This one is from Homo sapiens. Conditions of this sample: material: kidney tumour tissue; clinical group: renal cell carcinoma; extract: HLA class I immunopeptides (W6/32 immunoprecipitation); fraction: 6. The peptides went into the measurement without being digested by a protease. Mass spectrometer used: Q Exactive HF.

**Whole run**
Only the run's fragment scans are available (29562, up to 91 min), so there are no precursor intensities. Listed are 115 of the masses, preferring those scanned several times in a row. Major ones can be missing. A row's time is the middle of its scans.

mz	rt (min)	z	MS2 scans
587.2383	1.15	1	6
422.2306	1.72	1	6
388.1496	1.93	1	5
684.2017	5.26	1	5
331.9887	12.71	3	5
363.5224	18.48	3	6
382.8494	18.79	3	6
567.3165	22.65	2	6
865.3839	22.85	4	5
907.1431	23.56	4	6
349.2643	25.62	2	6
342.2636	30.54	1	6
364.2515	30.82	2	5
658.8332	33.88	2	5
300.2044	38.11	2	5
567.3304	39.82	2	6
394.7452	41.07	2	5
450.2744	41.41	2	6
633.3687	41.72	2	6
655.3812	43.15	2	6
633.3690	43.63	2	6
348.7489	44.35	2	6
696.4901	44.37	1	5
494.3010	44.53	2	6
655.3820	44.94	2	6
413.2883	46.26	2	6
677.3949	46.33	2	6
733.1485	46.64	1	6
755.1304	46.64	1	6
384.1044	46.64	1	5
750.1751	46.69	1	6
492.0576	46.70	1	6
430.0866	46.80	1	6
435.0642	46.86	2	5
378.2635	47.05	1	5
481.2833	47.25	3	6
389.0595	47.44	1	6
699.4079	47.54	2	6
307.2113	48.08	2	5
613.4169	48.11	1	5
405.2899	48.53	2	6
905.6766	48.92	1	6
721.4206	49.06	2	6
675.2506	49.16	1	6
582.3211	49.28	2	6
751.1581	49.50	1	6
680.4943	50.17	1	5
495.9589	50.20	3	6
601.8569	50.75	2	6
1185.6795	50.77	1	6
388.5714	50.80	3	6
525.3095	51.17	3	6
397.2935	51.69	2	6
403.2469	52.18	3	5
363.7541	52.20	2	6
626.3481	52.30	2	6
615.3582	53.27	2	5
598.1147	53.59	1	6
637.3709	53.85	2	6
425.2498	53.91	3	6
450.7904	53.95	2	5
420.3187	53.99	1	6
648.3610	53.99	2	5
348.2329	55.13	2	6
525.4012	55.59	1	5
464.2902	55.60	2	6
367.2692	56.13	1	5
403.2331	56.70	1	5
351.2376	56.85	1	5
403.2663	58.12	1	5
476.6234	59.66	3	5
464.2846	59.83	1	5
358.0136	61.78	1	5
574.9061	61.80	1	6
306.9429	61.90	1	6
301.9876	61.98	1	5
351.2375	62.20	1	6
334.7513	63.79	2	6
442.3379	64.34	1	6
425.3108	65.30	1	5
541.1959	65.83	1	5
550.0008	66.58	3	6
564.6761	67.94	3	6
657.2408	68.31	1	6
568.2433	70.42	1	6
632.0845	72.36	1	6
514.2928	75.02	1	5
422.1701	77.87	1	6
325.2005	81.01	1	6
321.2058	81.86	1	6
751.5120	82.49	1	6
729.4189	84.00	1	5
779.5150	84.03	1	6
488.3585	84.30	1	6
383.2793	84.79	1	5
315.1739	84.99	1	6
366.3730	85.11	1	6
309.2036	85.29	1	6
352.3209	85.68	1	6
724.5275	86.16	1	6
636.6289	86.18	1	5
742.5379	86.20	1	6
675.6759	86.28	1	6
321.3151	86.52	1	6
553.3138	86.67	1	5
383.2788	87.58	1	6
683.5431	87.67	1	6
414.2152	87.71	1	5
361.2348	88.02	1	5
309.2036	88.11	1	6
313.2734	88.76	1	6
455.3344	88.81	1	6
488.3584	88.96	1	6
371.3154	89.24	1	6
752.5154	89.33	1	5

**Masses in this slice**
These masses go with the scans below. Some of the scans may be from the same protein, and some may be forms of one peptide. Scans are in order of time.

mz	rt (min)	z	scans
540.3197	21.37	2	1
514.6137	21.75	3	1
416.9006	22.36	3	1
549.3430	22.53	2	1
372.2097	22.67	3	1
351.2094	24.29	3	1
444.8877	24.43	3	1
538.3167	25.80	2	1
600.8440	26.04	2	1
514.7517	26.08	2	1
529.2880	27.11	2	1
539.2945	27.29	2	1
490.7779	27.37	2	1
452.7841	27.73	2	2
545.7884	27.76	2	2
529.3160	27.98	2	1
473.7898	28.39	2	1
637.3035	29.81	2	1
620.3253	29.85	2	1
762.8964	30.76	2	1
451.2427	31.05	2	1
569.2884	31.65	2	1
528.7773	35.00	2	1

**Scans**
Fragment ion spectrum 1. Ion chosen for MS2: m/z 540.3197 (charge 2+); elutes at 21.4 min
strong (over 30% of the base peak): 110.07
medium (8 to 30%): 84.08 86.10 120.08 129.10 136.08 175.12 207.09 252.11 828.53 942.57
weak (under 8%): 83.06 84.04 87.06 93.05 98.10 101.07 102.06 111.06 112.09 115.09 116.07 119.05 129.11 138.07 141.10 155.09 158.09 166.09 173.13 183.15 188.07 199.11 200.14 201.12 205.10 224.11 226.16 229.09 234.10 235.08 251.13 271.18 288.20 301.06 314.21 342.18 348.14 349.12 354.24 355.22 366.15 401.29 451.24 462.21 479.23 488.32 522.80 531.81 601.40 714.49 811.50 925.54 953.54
Peak identities: 86.10 L/I immonium; 87.06 N immonium; 110.07 H immonium; 112.09 R-NH3 immonium; 129.11 R immonium; 158.09 y1-NH3; 173.13 internal LS-CO; 175.12 y1; 201.12 internal LS; 224.11 a2; 229.09 internal NN; 234.10 b2-H2O; 235.08 b2-NH3; 252.11 b2; 271.18 y2-NH3; 288.20 y2; 314.21 internal LLS; 342.18 internal NNL; 348.14 b3-H2O; 349.12 b3-NH3; 366.15 b3; 401.29 y3; 451.24 a4; 462.21 b4-NH3; 479.23 b4; 488.32 y4; 531.81 p-NH3++; 601.40 y5; 714.49 y6; 811.50 y7-NH3; 828.53 y7; 925.54 y8-NH3; 942.57 y8
What it could be: {"HNNLLSILR": "very high"}

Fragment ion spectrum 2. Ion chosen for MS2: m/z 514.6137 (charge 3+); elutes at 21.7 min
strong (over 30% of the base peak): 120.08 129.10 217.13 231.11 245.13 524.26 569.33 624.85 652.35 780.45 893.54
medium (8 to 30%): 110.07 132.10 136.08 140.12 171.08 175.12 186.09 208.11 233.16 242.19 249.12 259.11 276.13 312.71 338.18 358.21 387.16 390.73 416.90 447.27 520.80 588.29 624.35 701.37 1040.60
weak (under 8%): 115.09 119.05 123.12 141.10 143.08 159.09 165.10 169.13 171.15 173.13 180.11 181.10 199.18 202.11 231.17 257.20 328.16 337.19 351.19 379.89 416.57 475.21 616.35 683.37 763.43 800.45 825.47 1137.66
Peak identities: 120.08 F immonium; 136.08 Y immonium; 159.09 W immonium; 175.12 y1; 217.13 internal PF-CO; 242.19 internal LK; 245.13 internal PF; 249.12 a2; 257.20 internal KK; 259.11 b2-H2O; 276.13 internal FQ; 338.18 y2; 358.21 internal PFL; 379.89 y8+++; 387.16 b3-H2O; 390.73 y5++; 447.27 y6++; 520.80 y7++; 524.26 y3; 569.33 y8++; 624.85 y9-NH3++; 652.35 y4; 763.43 y5-NH3; 780.45 y5; 893.54 y6; 1040.60 y7; 1137.66 y8
What it could be: {"EFQPFLKKWYR": "very high"}

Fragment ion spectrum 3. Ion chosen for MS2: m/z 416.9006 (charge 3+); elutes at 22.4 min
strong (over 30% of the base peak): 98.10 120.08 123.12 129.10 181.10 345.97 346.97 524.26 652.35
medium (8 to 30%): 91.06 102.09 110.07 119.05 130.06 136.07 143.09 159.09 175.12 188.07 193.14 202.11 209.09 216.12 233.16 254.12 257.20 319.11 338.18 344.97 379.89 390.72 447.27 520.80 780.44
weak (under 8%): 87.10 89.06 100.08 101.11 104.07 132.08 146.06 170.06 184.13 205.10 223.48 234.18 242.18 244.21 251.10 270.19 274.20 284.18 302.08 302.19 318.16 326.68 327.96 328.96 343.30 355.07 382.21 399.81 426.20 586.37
Against scan 2, this peptide measures about 293.14 Da lighter. Shared peaks include scan 2's y2, y3, y4, y5, y5++, y6++, y7++ and y8+++.
Peak identities: 101.11 K immonium; 120.08 F immonium; 136.07 Y immonium; 159.09 W immonium; 175.12 y1; 181.10 a2; 209.09 b2; 254.12 y3-NH3++; 318.16 y4-NH3++; 326.68 y4++; 338.18 y2; 379.89 y8+++; 382.21 y5-NH3++; 390.72 y5++; 447.27 y6++; 520.80 y7++; 524.26 y3; 652.35 y4; 780.44 y5
What it could be: {"(pyro)-QPFLKKWYR": "very high"}

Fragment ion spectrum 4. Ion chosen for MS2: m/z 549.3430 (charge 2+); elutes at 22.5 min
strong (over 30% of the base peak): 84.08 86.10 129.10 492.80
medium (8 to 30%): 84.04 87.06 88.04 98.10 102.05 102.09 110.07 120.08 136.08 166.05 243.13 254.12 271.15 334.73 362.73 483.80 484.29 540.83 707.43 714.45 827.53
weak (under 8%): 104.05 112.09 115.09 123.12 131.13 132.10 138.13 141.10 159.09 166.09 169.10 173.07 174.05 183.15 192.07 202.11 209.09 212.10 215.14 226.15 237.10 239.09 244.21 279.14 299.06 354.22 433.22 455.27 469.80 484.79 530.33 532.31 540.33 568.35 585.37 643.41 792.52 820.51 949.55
Peak identities: 84.04 E-H2O immonium; 86.10 L/I immonium; 87.06 a1; 102.05 E immonium; 112.09 R-NH3 immonium; 132.10 y1; 243.13 y2-H2O; 254.12 b2-NH3; 271.15 b2; 354.22 b6-NH3++; 362.73 b6++; 455.27 b4; 483.80 b8++; 530.33 y4; 540.33 p-H2O++; 540.83 p-NH3++; 568.35 b5; 643.41 y5; 707.43 b6-NH3; 714.45 y6; 820.51 b7-NH3; 827.53 y7; 949.55 b8-NH3
What it could be: {"NRIALRLEL": "very high"}

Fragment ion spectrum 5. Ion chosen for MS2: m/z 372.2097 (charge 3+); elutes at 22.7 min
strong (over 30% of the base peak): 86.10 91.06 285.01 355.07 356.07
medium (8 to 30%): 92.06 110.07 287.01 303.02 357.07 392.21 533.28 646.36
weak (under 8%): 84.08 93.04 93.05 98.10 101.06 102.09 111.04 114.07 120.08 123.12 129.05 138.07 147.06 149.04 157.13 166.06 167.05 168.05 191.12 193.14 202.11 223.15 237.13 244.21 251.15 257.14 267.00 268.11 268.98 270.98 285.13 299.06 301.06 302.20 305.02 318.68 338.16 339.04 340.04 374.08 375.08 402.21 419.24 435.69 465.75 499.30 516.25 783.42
Peak identities: 86.10 L/I immonium; 110.07 H immonium; 120.08 F immonium; 157.13 a2; 392.21 y6++; 402.21 y3-NH3; 419.24 y3; 465.75 y7++; 516.25 y4-NH3; 533.28 y4; 646.36 y5; 783.42 y6
What it could be: {"IAFHLNPRF": "very high"}

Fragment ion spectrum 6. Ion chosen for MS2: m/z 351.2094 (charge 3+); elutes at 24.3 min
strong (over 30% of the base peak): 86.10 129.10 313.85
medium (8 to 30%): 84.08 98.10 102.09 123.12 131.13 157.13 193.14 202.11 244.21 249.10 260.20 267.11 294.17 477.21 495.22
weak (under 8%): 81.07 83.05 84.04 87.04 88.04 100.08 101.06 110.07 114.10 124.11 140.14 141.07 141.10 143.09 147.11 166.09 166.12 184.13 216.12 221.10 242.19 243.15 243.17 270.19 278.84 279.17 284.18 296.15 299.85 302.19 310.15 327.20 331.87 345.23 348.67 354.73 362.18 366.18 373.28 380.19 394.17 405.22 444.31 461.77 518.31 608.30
Peak identities: 84.04 E-H2O immonium; 84.08 K-NH3 immonium; 86.10 L/I immonium; 88.04 D immonium; 110.07 H immonium; 242.19 y2-H2O; 243.17 y2-NH3; 249.10 b2-H2O; 260.20 y2; 267.11 b2; 362.18 b3-H2O; 366.18 internal HLD; 373.28 y3; 380.19 b3; 444.31 y4; 477.21 b4-H2O; 495.22 b4; 608.30 b5
What it could be: {"EHLDIAIKL": "very high"}

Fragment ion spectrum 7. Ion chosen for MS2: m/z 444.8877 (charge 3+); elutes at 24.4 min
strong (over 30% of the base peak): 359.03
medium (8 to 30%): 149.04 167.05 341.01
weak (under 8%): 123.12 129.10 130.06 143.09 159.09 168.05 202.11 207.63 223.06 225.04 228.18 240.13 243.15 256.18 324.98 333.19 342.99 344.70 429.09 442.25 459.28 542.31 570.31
Peak identities: 159.09 W immonium; 228.18 a2; 256.18 b2; 333.19 y2; 442.25 b3; 570.31 b4
What it could be: {"RVWQWDEKW": "high"}

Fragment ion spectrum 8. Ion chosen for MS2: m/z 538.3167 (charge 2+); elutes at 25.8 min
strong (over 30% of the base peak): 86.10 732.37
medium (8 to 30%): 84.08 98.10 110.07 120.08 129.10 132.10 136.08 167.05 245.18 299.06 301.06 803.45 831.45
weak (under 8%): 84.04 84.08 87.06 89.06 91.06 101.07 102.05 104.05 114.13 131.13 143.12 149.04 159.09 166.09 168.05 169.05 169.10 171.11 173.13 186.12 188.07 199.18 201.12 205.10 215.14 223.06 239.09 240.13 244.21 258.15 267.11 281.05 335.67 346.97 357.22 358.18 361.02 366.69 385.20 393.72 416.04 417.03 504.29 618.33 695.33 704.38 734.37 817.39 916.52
Peak identities: 86.10 L/I immonium; 87.06 N immonium; 120.08 F immonium; 132.10 y1; 245.18 y2; 258.15 b2; 357.22 b3; 358.18 b6-NH3++; 366.69 b6++; 504.29 b4; 618.33 b5; 704.38 a6; 732.37 b6; 803.45 a7; 831.45 b7
What it could be: {"TRVFNNVLL": "very high"}

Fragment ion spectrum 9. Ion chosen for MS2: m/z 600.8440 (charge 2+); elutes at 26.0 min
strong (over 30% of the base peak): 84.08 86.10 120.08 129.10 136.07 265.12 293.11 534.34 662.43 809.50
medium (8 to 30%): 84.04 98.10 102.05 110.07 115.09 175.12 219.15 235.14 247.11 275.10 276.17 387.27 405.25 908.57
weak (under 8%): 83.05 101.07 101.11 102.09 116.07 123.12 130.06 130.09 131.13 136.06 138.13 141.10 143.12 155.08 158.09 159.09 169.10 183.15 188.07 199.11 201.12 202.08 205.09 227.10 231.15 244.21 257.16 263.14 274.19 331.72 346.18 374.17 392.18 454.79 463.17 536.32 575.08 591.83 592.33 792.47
Peak identities: 84.04 E-H2O immonium; 84.08 K-NH3 immonium; 86.10 L/I immonium; 101.11 K immonium; 102.05 a1; 120.08 F immonium; 136.07 Y immonium; 158.09 y1-NH3; 175.12 y1; 235.14 internal YV-CO; 257.16 y2-NH3; 263.14 internal YV; 265.12 a2; 274.19 y2; 275.10 b2-H2O; 276.17 internal FK; 293.11 b2; 331.72 y5++; 374.17 b3-H2O; 387.27 y3; 392.18 b3; 405.25 y6++; 454.79 y7++; 534.34 y4; 536.32 y8++; 591.83 p-H2O++; 592.33 p-NH3++; 662.43 y5; 792.47 y6-NH3; 809.50 y6; 908.57 y7
What it could be: {"EYVFKFIVR": "very high"}

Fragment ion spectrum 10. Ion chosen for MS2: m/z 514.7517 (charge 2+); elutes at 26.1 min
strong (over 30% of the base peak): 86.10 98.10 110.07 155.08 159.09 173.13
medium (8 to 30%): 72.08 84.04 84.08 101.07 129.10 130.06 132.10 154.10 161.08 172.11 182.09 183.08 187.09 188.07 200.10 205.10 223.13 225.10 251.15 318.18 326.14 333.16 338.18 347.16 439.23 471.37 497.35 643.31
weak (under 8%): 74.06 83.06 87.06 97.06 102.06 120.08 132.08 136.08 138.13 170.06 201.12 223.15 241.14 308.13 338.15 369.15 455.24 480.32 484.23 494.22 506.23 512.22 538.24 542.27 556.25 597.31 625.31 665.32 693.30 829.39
Peak identities: 74.06 T immonium; 84.04 Q-NH3 immonium; 86.10 L/I immonium; 101.07 a1; 110.07 H immonium; 159.09 W immonium; 172.11 a2; 182.09 b2-H2O; 183.08 b2-NH3; 187.09 y1-H2O; 200.10 b2; 205.10 y1; 223.15 internal HL-CO; 225.10 internal SH; 251.15 internal HL; 308.13 internal TSH-H2O; 318.18 y2; 326.14 internal TSH; 347.16 b6-H2O++; 369.15 b3-NH3; 439.23 internal TSHL; 455.24 y3; 506.23 p-NH3++; 512.22 internal WTSH; 542.27 y4; 556.25 b5-H2O; 625.31 y5-H2O; 643.31 y5; 693.30 b6-H2O; 829.39 y6
What it could be: {"QAWTSHLW": "very high"}

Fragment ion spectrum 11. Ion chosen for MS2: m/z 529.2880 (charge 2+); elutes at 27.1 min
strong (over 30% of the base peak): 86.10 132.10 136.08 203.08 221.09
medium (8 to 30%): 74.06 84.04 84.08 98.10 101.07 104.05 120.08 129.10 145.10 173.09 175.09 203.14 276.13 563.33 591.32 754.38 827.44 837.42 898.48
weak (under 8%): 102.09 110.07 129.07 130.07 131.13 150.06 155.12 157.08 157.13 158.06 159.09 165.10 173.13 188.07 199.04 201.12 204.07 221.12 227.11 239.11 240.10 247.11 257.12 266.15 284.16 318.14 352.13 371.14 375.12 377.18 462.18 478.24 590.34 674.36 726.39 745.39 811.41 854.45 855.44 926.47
Peak identities: 74.06 T immonium; 86.10 L/I immonium; 120.08 F immonium; 132.10 y1; 136.08 Y immonium; 145.10 internal TA-CO; 173.09 internal TA; 173.13 internal SI-CO; 201.12 internal SI; 203.14 y2; 227.11 b2-NH3; 478.24 b4; 563.33 a5; 591.32 b5; 726.39 a6; 754.38 b6; 827.44 a7; 837.42 b7-H2O; 855.44 b7; 898.48 a8; 926.47 b8
What it could be: {"SRFSIYTAL": "high"}

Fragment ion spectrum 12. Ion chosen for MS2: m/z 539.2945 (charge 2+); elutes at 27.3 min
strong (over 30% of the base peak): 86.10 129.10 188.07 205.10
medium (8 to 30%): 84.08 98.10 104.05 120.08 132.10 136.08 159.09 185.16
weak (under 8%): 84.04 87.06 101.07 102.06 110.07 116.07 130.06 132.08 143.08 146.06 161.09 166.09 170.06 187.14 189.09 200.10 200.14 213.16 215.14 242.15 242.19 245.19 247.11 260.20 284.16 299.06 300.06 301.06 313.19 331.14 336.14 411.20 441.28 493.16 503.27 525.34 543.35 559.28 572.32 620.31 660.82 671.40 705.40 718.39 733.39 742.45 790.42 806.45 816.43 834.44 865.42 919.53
Peak identities: 84.04 Q-NH3 immonium; 84.08 K-NH3 immonium; 86.10 L/I immonium; 101.07 Q immonium; 104.05 M immonium; 159.09 W immonium; 161.09 a2; 189.09 b2; 205.10 y1; 284.16 b3-H2O; 313.19 internal IQA; 331.14 internal QAM; 336.14 y2; 441.28 internal KIQA; 525.34 b5-H2O; 543.35 b5; 671.40 b6; 742.45 b7
What it could be: {"STIKIQAMW": "moderate"}

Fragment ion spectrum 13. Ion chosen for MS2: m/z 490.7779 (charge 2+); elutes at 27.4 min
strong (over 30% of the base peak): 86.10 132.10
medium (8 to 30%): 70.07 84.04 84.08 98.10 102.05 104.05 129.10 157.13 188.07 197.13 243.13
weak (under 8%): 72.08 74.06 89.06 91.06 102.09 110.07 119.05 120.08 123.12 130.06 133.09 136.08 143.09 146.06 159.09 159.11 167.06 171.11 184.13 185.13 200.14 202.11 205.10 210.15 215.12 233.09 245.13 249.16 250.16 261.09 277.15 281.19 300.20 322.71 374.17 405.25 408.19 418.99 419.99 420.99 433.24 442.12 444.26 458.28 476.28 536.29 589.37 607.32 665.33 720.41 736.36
Peak identities: 84.04 E-H2O immonium; 84.08 K-NH3 immonium; 86.10 L/I immonium; 102.05 E immonium; 104.05 M immonium; 132.10 y1; 136.08 Y immonium; 157.13 a2; 185.13 b2; 200.14 internal AK; 233.09 internal ME-CO; 243.13 y2-H2O; 245.13 internal LM; 249.16 internal YL-CO; 261.09 internal ME; 277.15 internal YL; 374.17 y3-H2O; 405.25 internal KYL; 408.19 internal YLM; 458.28 b4-H2O; 476.28 b4; 536.29 internal KYLM; 589.37 b5; 720.41 b6
What it could be: {"LAKYLMEL": "high"}

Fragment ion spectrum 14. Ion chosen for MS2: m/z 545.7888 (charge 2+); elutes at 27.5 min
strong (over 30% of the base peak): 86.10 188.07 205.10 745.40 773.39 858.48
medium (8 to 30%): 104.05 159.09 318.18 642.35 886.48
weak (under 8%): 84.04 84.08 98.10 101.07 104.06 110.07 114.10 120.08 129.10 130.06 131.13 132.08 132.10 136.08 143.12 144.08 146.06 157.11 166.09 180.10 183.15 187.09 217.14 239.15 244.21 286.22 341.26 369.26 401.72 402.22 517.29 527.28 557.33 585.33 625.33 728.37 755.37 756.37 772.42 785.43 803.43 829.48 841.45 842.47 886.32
Peak identities: 84.04 E-H2O immonium; 86.10 L/I immonium; 104.05 M immonium; 159.09 W immonium; 187.09 y1-H2O; 205.10 y1; 239.15 b2-NH3; 318.18 y2; 341.26 a3; 369.26 b3; 557.33 a5; 585.33 b5; 625.33 b6-NH3; 642.35 b6; 745.40 a7; 756.37 b7-NH3; 773.39 b7; 858.48 a8; 886.48 b8
What it could be: {"RVISEGMLW": "very high"}

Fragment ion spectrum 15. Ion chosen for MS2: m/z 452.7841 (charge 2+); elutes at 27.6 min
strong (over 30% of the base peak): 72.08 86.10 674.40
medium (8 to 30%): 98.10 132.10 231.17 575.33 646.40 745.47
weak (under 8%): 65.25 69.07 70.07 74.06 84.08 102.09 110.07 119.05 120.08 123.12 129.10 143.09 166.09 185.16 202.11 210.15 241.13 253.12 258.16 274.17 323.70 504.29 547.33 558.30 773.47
Peak identities: 72.08 V immonium; 74.06 a1; 86.10 L/I immonium; 120.08 F immonium; 132.10 y1; 231.17 y2; 241.13 b2-NH3; 258.16 b2; 504.29 b4; 547.33 a5; 558.30 b5-NH3; 575.33 b5; 646.40 a6; 674.40 b6; 745.47 a7; 773.47 b7
What it could be: {"TRVFAVVI": "very high"}

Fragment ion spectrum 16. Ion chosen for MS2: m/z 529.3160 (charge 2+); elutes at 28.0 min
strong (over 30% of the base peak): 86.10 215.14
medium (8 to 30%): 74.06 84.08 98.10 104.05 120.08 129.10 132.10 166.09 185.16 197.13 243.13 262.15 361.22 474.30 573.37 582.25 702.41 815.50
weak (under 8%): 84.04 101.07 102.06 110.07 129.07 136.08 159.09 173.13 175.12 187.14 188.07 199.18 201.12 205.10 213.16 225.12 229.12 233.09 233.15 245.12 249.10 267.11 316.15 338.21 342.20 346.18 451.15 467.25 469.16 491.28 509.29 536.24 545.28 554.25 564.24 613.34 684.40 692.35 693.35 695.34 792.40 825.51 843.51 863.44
Peak identities: 84.04 E-H2O immonium; 86.10 L/I immonium; 102.06 a1; 175.12 y1; 185.16 internal VL-CO; 201.12 internal EV-CO; 213.16 internal VL; 215.14 a2; 225.12 b2-H2O; 229.12 internal EV; 243.13 b2; 245.12 y2-NH3; 262.15 y2; 338.21 b3-H2O; 342.20 internal LEV; 361.22 y3; 467.25 b4-H2O; 474.30 y4; 573.37 y5; 684.40 y6-H2O; 702.41 y6; 815.50 y7
What it could be: {"EILEVLVSR": "very high"}

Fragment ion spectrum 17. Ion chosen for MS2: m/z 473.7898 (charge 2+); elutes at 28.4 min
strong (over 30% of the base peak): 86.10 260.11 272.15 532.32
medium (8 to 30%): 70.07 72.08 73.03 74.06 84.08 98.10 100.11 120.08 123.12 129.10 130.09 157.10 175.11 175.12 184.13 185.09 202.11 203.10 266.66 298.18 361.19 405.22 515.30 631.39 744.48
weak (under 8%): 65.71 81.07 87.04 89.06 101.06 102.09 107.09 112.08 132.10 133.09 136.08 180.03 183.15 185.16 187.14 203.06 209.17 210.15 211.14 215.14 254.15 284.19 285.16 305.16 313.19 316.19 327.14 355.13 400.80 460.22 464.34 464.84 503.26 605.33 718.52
Peak identities: 70.07 P immonium; 72.08 V immonium; 74.06 a1; 86.10 L/I immonium; 120.08 F immonium; 175.11 a2; 175.12 y1; 183.15 internal PL-CO; 185.09 b2-H2O; 187.14 internal TL-CO; 203.10 b2; 211.14 internal PL; 215.14 internal TL; 266.66 y4++; 298.18 b3-H2O; 305.16 y2-NH3; 316.19 b3; 515.30 y4-NH3; 532.32 y4; 631.39 y5; 744.48 y6
What it could be: {"TTLVPLFR": "moderate"}

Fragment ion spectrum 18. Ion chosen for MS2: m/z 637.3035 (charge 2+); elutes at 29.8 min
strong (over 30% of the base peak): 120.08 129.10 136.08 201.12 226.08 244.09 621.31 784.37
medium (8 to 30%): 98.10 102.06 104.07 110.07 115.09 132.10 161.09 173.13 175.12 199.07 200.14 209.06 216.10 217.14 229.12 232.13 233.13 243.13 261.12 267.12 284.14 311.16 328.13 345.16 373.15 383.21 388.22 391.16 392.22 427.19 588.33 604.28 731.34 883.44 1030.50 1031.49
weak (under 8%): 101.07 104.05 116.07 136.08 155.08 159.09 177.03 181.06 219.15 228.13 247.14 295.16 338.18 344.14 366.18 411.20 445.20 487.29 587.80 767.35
Peak identities: 102.06 a1; 120.08 F immonium; 136.08 Y immonium; 159.09 W immonium; 175.12 y1; 216.10 a2; 219.15 internal FV-CO; 226.08 b2-H2O; 233.13 internal YP-CO; 244.09 b2; 247.14 internal FV; 261.12 internal YP; 284.14 internal PW; 311.16 y4++; 338.18 y2; 373.15 b3-H2O; 391.16 b3; 604.28 y4-NH3; 621.31 y4; 767.35 y5-NH3; 784.37 y5; 883.44 y6
What it could be: {"ENFVYPWYR": "very high"}

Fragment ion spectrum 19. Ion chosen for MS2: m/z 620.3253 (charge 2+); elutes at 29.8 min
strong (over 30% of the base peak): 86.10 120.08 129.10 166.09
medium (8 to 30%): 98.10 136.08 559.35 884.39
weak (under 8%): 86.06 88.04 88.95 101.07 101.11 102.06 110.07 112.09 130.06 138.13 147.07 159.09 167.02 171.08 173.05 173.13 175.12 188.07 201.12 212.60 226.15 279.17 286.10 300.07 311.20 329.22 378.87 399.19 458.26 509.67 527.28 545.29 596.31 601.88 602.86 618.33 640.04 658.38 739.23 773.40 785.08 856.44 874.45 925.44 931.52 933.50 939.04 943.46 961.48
Peak identities: 86.10 L/I immonium; 88.04 D immonium; 101.11 a1; 102.06 E immonium; 120.08 F immonium; 166.09 y1; 173.13 internal SL-CO; 201.12 internal SL; 279.17 y2; 311.20 b3-H2O; 329.22 b3; 458.26 b4; 527.28 b5-H2O; 545.29 b5; 658.38 b6; 773.40 b7; 856.44 b8-H2O; 874.45 b8; 943.46 b9-H2O; 961.48 b9
What it could be: {"KSLESLDTSLF": "high"}

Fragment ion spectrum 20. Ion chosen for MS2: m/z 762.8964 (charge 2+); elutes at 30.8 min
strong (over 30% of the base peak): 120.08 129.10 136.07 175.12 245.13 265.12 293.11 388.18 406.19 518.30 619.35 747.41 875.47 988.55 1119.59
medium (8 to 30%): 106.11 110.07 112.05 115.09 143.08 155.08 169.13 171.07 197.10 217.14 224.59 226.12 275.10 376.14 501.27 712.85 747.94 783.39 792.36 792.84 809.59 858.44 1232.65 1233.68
Peak identities: 120.08 F immonium; 136.07 Y immonium; 175.12 y1; 217.14 internal LM-CO; 245.13 internal LM; 265.12 a2; 275.10 b2-H2O; 293.11 b2; 388.18 b3-H2O; 406.19 b3; 501.27 y4-NH3; 518.30 y4; 619.35 y5; 747.41 y6; 858.44 y7-NH3; 875.47 y7; 988.55 y8; 1119.59 y9
What it could be: {"EYLMIQQTPFVR": "very high"}

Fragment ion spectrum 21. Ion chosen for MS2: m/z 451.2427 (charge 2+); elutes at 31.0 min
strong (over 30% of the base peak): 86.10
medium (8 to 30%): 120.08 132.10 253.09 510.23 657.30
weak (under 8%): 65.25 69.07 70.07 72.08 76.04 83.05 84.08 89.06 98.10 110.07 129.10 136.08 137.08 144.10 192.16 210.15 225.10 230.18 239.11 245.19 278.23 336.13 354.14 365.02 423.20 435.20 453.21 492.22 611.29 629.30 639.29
Peak identities: 72.08 V immonium; 86.10 L/I immonium; 110.07 H immonium; 120.08 F immonium; 132.10 y1; 225.10 a2; 239.11 internal HT; 245.19 y2; 253.09 b2; 336.13 b3-H2O; 354.14 b3; 435.20 b4-H2O; 453.21 b4; 492.22 b5-H2O; 510.23 b5; 629.30 a6; 639.29 b6-H2O; 657.30 b6
What it could be: {"DHTVGFIL": "very high"}

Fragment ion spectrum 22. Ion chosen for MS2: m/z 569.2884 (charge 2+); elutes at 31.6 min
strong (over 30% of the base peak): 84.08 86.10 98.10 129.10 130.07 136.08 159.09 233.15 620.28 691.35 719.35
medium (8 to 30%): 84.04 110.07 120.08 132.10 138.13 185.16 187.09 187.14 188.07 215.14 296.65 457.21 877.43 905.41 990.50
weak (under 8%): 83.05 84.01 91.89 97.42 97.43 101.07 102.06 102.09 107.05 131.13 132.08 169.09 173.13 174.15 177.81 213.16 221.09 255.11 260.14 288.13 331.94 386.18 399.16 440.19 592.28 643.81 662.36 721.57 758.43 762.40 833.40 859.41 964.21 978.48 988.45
Peak identities: 86.10 L/I immonium; 132.10 y1; 136.08 Y immonium; 159.09 W immonium; 215.14 y2-H2O; 233.15 y2; 255.11 b2-NH3; 260.14 internal WT-CO; 288.13 internal WT; 386.18 b3; 440.19 b4-NH3; 457.21 b4; 592.28 a5; 620.28 b5; 691.35 a6; 719.35 b6
What it could be: {"DRNAYVWTL": "high"}

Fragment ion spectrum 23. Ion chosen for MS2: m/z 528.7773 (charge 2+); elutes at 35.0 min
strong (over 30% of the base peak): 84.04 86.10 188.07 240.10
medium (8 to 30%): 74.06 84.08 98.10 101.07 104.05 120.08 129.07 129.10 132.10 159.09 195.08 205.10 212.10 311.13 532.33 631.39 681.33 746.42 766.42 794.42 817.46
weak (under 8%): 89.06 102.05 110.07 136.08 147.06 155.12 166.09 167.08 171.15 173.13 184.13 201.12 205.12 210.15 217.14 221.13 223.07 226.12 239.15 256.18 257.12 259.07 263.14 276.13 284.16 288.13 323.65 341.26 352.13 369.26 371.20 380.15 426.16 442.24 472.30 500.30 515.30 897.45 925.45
Peak identities: 84.04 a1; 86.10 L/I immonium; 101.07 Q immonium; 104.05 M immonium; 132.10 y1; 212.10 a2; 223.07 b2-NH3; 240.10 b2; 256.18 internal VR; 263.14 y2; 311.13 b3; 369.26 internal VRL; 371.20 internal DVR; 426.16 b4; 442.24 internal ADVR; 500.30 internal VRLM; 515.30 y4-NH3; 532.33 y4; 631.39 y5; 681.33 b6; 746.42 y6; 766.42 a7; 794.42 b7; 817.46 y7; 897.45 a8; 925.45 b8
What it could be: {"(pyro)-QQADVRLML": "very high"}

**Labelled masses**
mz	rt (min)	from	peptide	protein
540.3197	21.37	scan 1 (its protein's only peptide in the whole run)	HNNLLSILR	PPP3CA (rests on one peptide)
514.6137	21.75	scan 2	EFQPFLKKWYR	IFIH1
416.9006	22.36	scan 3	(pyro)-QPFLKKWYR	IFIH1
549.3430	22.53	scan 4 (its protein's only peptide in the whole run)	NRIALRLEL	MFGE8 (rests on one peptide)
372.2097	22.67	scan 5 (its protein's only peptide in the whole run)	IAFHLNPRF	LGALS9 (rests on one peptide)
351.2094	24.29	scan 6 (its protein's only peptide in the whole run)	EHLDIAIKL	RMDN2 (rests on one peptide)
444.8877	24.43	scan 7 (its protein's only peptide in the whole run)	RVWQWDEKW	SUPT6H (rests on one peptide)
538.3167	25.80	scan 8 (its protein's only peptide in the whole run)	TRVFNNVLL	NCKAP1 (rests on one peptide)
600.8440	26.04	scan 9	EYVFKFIVR	DOCK2
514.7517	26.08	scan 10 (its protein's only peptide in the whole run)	QAWTSHLW	EMC1 (rests on one peptide)
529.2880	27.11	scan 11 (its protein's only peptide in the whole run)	SRFSIYTAL	ADGRF5 (rests on one peptide)
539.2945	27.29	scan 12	STIKIQAMW (uncertain)	ASPM, if the peptide is right
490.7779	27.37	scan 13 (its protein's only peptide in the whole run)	LAKYLMEL	CCNB1 (or a close relative) (rests on one peptide)
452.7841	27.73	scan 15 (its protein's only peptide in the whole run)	TRVFAVVI	COL6A2 (rests on one peptide)
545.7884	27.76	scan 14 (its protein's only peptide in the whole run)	RVISEGMLW	FBXW11 (rests on one peptide)
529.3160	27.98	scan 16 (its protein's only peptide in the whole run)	EILEVLVSR	RILPL1 (rests on one peptide)
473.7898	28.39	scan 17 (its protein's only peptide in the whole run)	TTLVPLFR (uncertain)	PTOV1, if the peptide is right (rests on one peptide)
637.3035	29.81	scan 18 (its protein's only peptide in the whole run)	ENFVYPWYR	SNX14 (rests on one peptide)
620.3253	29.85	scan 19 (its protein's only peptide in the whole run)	KSLESLDTSLF	SF3A3 (rests on one peptide)
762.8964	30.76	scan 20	EYLMIQQTPFVR	UBR4
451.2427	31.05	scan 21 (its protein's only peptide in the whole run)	DHTVGFIL	NUP188 (rests on one peptide)
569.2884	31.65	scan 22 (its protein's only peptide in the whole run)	DRNAYVWTL	ARPC1B (rests on one peptide)
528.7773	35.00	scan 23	(pyro)-QQADVRLML	FANCI

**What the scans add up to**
- Scans 2 and 3: 2 peptides of Interferon-induced helicase C domain-containing protein 1 (IFIH1, Q9BYX4). These scans cover residues 376-386 of its 1025 residues.